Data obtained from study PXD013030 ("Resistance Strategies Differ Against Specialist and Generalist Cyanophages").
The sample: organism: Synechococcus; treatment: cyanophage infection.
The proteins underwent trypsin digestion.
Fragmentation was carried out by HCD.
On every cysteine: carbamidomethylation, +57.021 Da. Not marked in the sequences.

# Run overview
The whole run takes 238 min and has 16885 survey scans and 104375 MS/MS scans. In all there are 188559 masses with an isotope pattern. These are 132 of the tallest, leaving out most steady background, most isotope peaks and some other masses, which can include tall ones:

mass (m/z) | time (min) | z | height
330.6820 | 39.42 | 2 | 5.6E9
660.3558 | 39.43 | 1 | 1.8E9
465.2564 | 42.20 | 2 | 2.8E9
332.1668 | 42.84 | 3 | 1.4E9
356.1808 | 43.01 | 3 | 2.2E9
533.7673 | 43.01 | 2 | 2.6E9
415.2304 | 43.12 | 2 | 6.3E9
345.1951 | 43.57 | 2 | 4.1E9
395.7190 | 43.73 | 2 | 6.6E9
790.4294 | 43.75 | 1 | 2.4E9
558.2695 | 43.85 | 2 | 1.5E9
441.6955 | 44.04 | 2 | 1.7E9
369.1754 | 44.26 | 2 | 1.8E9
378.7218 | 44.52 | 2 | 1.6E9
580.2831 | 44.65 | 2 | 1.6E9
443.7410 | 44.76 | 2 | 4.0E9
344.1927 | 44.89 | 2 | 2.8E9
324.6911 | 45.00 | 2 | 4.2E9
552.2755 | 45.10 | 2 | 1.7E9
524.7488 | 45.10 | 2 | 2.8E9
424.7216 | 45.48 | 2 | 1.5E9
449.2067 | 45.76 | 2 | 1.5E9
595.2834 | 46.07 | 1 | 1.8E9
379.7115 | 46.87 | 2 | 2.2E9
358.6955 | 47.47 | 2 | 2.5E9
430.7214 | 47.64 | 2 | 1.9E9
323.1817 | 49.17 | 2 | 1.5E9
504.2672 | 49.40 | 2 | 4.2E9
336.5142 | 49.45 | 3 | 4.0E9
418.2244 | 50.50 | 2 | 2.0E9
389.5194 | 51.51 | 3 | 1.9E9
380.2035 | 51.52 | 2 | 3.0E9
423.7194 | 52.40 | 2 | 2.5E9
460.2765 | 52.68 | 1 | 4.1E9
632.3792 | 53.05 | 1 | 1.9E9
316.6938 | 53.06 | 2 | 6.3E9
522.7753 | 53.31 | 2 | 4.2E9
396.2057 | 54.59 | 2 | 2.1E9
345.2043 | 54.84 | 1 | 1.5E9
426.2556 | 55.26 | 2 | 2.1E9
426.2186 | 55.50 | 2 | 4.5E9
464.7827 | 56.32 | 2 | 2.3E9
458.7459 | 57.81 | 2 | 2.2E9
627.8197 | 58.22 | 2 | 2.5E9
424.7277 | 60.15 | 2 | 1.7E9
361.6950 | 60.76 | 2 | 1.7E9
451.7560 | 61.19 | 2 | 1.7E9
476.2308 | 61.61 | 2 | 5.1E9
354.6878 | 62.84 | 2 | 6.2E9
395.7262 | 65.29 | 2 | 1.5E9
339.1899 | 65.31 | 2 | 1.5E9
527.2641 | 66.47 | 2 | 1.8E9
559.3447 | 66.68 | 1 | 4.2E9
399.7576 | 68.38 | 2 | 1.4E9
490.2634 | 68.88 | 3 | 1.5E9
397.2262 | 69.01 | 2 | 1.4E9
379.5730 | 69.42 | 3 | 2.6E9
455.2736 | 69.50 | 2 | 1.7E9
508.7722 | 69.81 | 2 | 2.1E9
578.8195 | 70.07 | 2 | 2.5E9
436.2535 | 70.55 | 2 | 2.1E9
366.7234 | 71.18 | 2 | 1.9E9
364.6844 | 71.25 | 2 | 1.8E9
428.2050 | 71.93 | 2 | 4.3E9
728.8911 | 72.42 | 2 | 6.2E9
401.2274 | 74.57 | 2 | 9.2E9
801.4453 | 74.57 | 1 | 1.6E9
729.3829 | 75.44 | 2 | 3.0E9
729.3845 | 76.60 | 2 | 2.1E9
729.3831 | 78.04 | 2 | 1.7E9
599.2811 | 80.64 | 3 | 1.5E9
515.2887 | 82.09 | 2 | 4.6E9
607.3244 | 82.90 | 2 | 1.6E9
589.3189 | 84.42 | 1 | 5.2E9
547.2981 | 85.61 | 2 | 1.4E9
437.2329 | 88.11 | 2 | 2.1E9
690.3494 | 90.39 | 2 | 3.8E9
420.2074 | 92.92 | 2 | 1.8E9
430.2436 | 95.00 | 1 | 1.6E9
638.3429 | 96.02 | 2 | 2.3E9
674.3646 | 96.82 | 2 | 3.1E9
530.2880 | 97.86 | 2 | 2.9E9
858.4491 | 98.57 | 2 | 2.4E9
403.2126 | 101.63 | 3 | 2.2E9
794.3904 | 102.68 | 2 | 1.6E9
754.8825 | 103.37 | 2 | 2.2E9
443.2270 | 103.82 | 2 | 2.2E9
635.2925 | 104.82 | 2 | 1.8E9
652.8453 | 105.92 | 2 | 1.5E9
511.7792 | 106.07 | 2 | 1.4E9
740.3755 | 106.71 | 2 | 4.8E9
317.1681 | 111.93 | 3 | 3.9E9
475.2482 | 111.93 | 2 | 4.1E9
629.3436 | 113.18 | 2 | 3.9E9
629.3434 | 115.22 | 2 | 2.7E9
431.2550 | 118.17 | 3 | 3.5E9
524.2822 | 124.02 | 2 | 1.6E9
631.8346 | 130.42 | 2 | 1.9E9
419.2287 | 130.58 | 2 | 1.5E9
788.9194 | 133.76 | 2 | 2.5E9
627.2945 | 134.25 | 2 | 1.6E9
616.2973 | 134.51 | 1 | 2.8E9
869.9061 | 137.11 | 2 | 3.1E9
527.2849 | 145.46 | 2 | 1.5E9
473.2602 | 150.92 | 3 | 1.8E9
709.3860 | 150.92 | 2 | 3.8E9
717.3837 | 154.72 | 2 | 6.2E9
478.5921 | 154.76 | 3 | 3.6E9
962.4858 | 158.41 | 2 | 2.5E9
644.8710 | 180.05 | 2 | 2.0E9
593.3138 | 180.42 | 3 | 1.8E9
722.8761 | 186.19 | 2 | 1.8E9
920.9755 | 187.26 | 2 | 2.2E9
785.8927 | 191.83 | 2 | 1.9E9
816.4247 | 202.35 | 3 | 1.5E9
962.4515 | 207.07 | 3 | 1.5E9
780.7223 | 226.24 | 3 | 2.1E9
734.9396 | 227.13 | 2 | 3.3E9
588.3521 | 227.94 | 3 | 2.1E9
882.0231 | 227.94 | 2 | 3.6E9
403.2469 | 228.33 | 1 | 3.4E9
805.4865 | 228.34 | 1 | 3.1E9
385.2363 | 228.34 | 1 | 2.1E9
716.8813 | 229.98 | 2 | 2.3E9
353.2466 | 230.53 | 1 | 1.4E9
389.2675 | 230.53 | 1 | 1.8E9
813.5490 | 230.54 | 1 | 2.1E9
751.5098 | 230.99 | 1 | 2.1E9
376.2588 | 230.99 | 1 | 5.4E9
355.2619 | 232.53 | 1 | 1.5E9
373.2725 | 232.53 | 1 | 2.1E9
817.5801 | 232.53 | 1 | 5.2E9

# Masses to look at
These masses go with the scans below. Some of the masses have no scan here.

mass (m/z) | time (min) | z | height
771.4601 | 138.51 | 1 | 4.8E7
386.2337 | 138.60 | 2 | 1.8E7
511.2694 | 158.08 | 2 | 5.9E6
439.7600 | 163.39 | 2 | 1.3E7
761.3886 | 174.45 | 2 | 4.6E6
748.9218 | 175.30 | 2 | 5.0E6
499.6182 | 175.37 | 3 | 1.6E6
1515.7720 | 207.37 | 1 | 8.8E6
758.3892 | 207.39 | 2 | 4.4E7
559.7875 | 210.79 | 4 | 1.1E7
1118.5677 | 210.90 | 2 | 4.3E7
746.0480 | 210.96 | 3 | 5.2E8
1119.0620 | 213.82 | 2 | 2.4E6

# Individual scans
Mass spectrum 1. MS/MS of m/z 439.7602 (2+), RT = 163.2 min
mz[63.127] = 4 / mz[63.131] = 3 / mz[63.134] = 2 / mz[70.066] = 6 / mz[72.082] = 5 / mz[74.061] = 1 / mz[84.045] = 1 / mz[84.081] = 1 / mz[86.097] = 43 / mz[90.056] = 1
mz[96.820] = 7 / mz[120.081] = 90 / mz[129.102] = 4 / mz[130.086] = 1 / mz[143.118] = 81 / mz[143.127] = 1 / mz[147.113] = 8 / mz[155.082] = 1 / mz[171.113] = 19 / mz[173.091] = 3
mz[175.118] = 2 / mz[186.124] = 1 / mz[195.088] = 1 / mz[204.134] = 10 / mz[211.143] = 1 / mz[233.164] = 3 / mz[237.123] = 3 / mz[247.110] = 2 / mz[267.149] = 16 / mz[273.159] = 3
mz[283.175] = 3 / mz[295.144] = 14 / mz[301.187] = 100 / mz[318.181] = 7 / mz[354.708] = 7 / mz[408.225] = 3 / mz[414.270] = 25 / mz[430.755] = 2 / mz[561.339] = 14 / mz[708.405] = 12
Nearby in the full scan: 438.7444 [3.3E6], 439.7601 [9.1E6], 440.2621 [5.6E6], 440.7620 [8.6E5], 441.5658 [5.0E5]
Annotation:
  70.066 immonium P
  84.081 immonium K-17
  86.097 immonium L/I
  120.081 immonium F
  129.102 y1-18
  130.086 y1-17
  143.118 a2
  147.113 y1
  155.082 int(PG)
  171.113 b2
  186.124 y2-18
  204.134 y2
  211.143 int(IP)
  267.149 int(FF-28)
  283.175 y3-18
  295.144 int(FF)
  301.187 y3
  318.181 b3
  354.708 y6(2+)
  408.225 int(LFF)
  414.270 y4
  430.755 p-18(2+)
  561.339 y5
  708.405 y6
ID: GLFFIPGK, 99%

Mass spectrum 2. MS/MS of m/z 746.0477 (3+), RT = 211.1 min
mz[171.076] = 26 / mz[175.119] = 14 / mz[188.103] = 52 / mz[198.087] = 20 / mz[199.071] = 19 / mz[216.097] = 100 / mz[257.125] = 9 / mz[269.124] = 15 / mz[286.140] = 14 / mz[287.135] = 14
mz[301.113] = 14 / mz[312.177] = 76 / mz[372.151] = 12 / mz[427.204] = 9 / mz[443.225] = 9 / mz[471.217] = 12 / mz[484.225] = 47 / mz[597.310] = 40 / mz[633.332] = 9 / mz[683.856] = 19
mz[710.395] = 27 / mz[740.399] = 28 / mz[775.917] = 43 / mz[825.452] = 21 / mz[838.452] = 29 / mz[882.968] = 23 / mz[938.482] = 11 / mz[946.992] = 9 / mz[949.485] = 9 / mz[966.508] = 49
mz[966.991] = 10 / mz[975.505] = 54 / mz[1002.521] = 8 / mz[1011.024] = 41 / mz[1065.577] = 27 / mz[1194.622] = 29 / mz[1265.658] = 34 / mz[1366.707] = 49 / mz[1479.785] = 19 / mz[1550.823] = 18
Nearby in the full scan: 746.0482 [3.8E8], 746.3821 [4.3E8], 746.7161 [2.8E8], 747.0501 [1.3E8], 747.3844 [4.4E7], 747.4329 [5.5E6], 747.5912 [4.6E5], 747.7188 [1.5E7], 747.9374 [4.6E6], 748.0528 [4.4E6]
Annotation:
  175.119 y1
  188.103 a2
  198.087 b2-18
  199.071 b2-17
  216.097 b2
  257.125 int(QQ)
  269.124 b3-18
  286.140 int(DVA)
  287.135 b3
  301.113 int(GQD)
  312.177 y2
  372.151 int(AGQD)
  427.204 y3
  484.225 y4
  597.310 y5
  633.332 y11(2+)
  683.856 y12(2+)
  710.395 y6
  740.399 y13(2+)
  775.917 y14(2+)
  825.452 y15(2+)
  838.452 y7
  882.968 y16(2+)
  938.482 y17-17(2+)
  946.992 y17(2+)
  949.485 y8-17
  966.508 y8
  966.991 y18-17(2+)
  975.505 y18(2+)
  1011.024 y19(2+)
  1065.577 y9
  1194.622 y10
  1265.658 y11
  1366.707 y12
  1479.785 y13
  1550.823 y14
ID: NTAGQDVALTAEVQQLLGDHR, 99%

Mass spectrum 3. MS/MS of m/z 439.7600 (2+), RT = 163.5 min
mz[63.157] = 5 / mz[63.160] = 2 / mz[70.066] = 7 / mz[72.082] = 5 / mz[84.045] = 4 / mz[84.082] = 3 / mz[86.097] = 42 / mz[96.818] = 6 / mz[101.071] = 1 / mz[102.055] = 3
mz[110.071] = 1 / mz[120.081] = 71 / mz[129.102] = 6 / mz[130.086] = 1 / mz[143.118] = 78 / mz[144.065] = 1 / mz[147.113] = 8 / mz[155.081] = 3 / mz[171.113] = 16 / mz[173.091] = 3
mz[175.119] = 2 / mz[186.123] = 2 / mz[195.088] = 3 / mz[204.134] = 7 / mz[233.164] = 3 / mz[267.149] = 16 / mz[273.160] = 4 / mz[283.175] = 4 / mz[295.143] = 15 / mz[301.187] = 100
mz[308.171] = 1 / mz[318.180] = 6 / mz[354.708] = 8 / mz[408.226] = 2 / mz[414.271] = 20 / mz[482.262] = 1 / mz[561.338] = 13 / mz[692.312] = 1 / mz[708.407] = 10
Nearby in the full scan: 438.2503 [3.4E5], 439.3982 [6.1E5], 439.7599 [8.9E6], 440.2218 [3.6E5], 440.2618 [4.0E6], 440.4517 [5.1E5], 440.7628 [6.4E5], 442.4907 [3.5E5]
Same precursor as scan 1 and at about the same time. Shared peaks include scan 1's b3, y1, y2, y3, y4, y5, y6 and y6(2+).
Annotation:
  70.066 immonium P
  84.082 immonium K-17
  86.097 immonium L/I
  120.081 immonium F
  129.102 y1-18
  130.086 y1-17
  143.118 a2
  147.113 y1
  155.081 int(PG)
  171.113 b2
  186.123 y2-18
  204.134 y2
  267.149 int(FF-28)
  283.175 y3-18
  295.143 int(FF)
  301.187 y3
  318.180 b3
  354.708 y6(2+)
  408.226 int(LFF)
  414.271 y4
  561.338 y5
  708.407 y6
ID: GLFFIPGK, 99%

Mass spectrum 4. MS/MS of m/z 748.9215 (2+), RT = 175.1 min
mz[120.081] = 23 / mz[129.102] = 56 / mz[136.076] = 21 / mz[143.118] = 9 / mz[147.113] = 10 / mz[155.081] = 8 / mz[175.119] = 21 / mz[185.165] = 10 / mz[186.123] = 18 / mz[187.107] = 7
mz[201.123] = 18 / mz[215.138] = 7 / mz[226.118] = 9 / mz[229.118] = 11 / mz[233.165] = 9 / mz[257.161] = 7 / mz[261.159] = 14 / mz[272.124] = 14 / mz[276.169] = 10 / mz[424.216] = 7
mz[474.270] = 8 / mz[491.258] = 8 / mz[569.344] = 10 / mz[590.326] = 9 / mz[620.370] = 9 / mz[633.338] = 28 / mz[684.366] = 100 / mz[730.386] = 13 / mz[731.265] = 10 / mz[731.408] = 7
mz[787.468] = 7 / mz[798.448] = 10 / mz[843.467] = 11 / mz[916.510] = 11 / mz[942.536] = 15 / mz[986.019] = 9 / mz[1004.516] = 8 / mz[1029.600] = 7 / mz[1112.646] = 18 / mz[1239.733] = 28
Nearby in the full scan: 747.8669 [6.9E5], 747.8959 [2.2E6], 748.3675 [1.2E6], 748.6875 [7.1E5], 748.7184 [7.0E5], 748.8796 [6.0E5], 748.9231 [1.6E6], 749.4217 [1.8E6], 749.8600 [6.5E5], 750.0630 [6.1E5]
Annotation:
  129.102 y1-18
  147.113 y1
  257.161 y2-18
  272.124 b3
  424.216 b5-18
  474.270 y4
  843.467 y7
  942.536 y8
  1112.646 y10
ID: EAALGLVQQLAQQK, 90%

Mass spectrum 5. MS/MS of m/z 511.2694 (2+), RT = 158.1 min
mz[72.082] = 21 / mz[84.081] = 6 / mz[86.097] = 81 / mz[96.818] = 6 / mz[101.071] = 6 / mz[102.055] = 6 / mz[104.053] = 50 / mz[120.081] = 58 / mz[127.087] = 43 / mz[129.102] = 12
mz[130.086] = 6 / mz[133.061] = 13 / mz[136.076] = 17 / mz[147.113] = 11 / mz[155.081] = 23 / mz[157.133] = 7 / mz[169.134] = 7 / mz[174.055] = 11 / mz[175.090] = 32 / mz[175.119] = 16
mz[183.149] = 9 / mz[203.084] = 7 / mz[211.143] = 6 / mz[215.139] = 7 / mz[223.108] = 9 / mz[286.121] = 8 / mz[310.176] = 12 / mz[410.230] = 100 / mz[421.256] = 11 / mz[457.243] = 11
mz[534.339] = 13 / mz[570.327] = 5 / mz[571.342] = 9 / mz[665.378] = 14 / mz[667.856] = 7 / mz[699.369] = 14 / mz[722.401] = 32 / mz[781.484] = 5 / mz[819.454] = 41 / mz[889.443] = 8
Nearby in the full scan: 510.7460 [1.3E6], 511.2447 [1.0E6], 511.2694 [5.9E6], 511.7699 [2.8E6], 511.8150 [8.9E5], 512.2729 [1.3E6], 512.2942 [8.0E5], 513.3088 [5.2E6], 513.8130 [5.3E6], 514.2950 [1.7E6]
Annotation:
  72.082 immonium V
  86.097 immonium L/I
  104.053 immonium M
  120.081 immonium F
  127.087 int(PG-28)
  155.081 int(PG)
  175.090 a2
  175.119 y1
  203.084 b2
  286.121 int(MPG)
  410.230 y7(2+)
  421.256 y3
  534.339 y4
  665.378 y5
  722.401 y6
  819.454 y7
ID: AMPGMLVFR, 99%

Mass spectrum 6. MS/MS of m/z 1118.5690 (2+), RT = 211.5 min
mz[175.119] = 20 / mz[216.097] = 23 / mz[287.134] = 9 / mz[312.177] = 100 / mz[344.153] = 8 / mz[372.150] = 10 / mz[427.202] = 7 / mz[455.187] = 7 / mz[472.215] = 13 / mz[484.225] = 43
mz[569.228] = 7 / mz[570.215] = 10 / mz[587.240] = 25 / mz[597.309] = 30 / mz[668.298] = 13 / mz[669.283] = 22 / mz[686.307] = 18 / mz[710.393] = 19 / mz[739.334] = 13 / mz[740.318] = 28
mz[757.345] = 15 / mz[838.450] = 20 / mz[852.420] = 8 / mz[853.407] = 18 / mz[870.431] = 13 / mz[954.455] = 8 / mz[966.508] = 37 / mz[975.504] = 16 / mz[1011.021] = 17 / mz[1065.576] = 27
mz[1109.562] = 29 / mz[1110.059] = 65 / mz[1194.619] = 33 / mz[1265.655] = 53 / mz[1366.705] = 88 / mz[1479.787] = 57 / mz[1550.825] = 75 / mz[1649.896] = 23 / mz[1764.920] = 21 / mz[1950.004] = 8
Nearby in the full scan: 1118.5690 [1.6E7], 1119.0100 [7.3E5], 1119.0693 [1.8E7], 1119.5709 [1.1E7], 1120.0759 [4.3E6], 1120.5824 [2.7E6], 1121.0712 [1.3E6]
Same neutral mass as scan 2, in a different charge state and at about the same time. The peaks in common include that scan's y9, y10, y11, y12, y13, y14, y18(2+) and y19(2+).
Annotation:
  175.119 y1
  216.097 b2
  287.134 b3
  312.177 y2
  344.153 b4
  372.150 int(AGQD)
  427.202 y3
  455.187 b5-17
  472.215 b5
  484.225 y4
  569.228 b6-18
  570.215 b6-17
  587.240 b6
  597.309 y5
  668.298 b7-18
  669.283 b7-17
  686.307 b7
  710.393 y6
  739.334 b8-18
  740.318 b8-17
  757.345 b8
  838.450 y7
  852.420 b9-18
  853.407 b9-17
  870.431 b9
  954.455 b10-17
  966.508 y8
  975.504 y18(2+)
  1011.021 y19(2+)
  1065.576 y9
  1109.562 p-18(2+)
  1110.059 p-17(2+)
  1194.619 y10
  1265.655 y11
  1366.705 y12
  1479.787 y13
  1550.825 y14
  1649.896 y15
  1764.920 y16
  1950.004 y18
ID: NTAGQDVALTAEVQQLLGDHR, 99%

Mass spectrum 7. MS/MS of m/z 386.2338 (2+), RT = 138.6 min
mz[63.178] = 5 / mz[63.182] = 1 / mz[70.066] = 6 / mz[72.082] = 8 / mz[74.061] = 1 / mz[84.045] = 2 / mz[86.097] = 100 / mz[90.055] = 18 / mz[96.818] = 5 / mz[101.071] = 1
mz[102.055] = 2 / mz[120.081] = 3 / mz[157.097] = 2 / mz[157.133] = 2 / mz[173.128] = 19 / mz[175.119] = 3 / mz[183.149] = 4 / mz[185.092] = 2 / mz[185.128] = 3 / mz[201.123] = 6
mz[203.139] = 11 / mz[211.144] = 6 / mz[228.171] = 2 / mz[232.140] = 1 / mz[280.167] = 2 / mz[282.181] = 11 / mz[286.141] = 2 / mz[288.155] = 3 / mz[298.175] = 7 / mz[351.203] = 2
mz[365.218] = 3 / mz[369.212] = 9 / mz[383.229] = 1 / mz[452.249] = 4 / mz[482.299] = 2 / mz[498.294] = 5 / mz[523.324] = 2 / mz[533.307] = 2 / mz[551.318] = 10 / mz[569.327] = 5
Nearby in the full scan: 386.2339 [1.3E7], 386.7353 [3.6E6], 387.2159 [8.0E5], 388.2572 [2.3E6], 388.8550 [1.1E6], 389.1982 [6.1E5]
Annotation:
  70.066 immonium P
  72.082 immonium V
  74.061 a1
  86.097 immonium L/I
  90.055 y1
  157.097 int(SP-28)
  173.128 a2
  183.149 int(PL-28)
  185.092 int(SP)
  185.128 y2-18
  201.123 b2
  203.139 y2
  211.144 int(PL)
  280.167 int(SPL-18)
  282.181 int(PLA)
  288.155 b3
  298.175 int(SPL)
  369.212 int(SPLA)
  498.294 b5
  551.318 b6-18
  569.327 b6
ID: TVSPLALA, 95%

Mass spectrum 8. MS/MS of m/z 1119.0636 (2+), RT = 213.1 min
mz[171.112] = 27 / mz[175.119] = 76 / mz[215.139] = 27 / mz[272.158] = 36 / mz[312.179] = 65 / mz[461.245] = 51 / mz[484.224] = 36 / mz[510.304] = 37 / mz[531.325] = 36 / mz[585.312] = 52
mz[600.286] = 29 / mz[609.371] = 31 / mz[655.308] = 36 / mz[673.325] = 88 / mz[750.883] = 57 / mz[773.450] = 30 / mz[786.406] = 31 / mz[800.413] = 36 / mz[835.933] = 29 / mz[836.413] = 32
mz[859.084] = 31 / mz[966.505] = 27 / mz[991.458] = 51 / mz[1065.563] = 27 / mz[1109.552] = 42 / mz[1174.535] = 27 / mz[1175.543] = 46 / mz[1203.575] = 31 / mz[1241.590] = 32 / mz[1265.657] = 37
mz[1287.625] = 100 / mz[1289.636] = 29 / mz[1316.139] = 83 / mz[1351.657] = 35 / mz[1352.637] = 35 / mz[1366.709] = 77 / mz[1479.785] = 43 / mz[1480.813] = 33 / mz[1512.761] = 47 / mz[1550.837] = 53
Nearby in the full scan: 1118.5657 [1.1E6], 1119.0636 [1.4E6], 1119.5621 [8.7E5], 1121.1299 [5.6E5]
Annotation:
  175.119 y1
  312.179 y2
  484.224 y4
  966.505 y8
  1065.563 y9
  1265.657 y11
  1366.709 y12
  1479.785 y13
  1550.837 y14
ID: N(+0.98)TAGQDVALTAEVQQLLGDHR, 30%; NTAGQDVALTAEVQQLLGDHR as its M+1 isotope, 25%; NTAGQ(+0.98)DVALTAEVQQLLGDHR, 25%; anything else, 20%

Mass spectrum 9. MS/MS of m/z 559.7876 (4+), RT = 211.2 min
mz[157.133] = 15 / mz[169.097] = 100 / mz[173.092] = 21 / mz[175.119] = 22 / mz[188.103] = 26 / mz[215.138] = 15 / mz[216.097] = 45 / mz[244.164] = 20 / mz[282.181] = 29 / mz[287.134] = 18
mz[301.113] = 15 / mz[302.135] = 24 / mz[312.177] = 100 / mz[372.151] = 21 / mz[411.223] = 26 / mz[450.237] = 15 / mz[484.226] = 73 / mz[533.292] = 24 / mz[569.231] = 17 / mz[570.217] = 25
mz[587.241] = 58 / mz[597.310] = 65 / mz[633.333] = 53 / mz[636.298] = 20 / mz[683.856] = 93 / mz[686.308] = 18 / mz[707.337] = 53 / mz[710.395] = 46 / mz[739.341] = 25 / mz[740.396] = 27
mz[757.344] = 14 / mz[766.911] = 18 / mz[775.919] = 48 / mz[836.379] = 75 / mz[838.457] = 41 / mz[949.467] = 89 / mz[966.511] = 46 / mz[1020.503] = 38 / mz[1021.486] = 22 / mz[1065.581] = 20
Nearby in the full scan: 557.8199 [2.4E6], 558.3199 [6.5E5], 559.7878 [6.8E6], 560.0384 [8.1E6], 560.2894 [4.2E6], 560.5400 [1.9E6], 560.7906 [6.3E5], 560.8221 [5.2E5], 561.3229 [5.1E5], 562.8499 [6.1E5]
Same neutral mass as scan 2, at another charge and at about the same time. Recurring here: scan 2's y6, y7, y8, y9, y11(2+), y12(2+), y13(2+) and y14(2+).
Annotation:
  173.092 int(TA)
  175.119 y1
  188.103 a2
  215.138 int(LT)
  216.097 b2
  287.134 b3
  301.113 int(GQD)
  302.135 int(TAE)
  312.177 y2
  372.151 int(AGQD)
  484.226 y4
  533.292 y9(2+)
  569.231 b6-18
  570.217 b6-17
  587.241 b6
  597.310 y5
  633.333 y11(2+)
  683.856 y12(2+)
  686.308 b7
  710.395 y6
  739.341 b8-18
  740.396 y13(2+)
  757.344 b8
  766.911 y14-18(2+)
  775.919 y14(2+)
  838.457 y7
  966.511 y8
  1065.581 y9
ID: NTAGQDVALTAEVQQLLGDHR, 99%

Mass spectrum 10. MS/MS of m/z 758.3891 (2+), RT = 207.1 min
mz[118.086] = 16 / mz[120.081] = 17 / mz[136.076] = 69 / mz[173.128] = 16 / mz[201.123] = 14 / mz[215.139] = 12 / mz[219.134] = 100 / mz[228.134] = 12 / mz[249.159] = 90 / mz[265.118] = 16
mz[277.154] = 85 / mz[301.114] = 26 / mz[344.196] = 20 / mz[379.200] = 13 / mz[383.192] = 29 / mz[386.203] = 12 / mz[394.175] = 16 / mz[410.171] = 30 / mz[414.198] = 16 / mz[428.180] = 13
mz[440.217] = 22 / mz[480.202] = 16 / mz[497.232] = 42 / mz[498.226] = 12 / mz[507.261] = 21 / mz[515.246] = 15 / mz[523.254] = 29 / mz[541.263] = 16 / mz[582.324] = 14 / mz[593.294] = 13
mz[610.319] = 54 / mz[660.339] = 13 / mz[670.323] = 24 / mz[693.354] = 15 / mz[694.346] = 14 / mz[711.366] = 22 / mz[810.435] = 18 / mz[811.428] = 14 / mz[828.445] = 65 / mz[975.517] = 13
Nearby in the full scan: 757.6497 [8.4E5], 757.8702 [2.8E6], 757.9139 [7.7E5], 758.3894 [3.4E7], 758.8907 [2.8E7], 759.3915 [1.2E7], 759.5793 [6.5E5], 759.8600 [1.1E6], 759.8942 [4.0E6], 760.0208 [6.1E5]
Annotation:
  118.086 y1
  120.081 immonium F
  136.076 immonium Y
  201.123 y2-18
  215.139 int(LT)
  219.134 y2
  228.134 int(NL)
  249.159 a2
  265.118 int(YT)
  277.154 b2
  301.114 int(GEN)
  344.196 int(FPV)
  383.192 int(PVGE)
  410.171 int(YYT-18)
  414.198 int(GENL)
  428.180 int(YYT)
  440.217 b3
  497.232 int(PVGEN)
  523.254 b4-18
  541.263 b4
  610.319 int(PVGENL)
  670.323 b5-18
  810.435 y8-18
  828.445 y8
  975.517 y9
ID: LYYTFPVGENLTV, 99%

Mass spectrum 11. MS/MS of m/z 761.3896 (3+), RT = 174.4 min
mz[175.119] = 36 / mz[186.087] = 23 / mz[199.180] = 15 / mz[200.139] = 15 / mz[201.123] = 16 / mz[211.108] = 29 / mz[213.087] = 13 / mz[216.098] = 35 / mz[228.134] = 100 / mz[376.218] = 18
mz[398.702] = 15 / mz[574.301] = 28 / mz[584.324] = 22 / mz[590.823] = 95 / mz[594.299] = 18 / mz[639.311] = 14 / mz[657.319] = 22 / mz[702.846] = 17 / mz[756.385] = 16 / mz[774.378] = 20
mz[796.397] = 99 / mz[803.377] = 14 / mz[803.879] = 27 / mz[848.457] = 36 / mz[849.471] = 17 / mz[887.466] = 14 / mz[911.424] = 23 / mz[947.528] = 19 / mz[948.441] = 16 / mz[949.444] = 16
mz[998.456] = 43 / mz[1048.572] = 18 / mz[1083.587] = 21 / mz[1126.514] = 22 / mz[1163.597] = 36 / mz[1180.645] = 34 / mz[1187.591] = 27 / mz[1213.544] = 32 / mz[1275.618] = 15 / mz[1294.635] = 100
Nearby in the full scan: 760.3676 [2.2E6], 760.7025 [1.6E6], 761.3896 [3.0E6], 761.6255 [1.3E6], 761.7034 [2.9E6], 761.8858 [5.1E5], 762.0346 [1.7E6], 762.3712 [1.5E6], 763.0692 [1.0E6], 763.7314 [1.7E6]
Annotation:
  574.301 y5
  590.823 y11(2+)
  887.466 y8
  1083.587 y10
  1180.645 y11
  1294.635 b13
ID: ESATVNAGQELPPVVDVPGLCK as its M+2 isotope, 55%; anything else, 45%

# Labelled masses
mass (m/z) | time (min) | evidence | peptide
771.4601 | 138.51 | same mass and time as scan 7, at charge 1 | TVSPLALA
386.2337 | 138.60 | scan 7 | TVSPLALA
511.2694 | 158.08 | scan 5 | AMPGMLVFR
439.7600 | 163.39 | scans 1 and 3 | GLFFIPGK
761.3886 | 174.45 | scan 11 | ESATVNAGQELPPVVDVPGLCK as its M+2 isotope (uncertain)
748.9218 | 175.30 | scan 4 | EAALGLVQQLAQQK
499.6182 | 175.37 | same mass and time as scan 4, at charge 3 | EAALGLVQQLAQQK
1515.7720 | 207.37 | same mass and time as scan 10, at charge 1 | LYYTFPVGENLTV
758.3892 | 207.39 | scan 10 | LYYTFPVGENLTV
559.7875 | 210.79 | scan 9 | NTAGQDVALTAEVQQLLGDHR
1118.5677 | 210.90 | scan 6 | NTAGQDVALTAEVQQLLGDHR
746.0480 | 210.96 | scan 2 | NTAGQDVALTAEVQQLLGDHR
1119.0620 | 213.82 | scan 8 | N(+0.98)TAGQDVALTAEVQQLLGDHR (modification uncertain)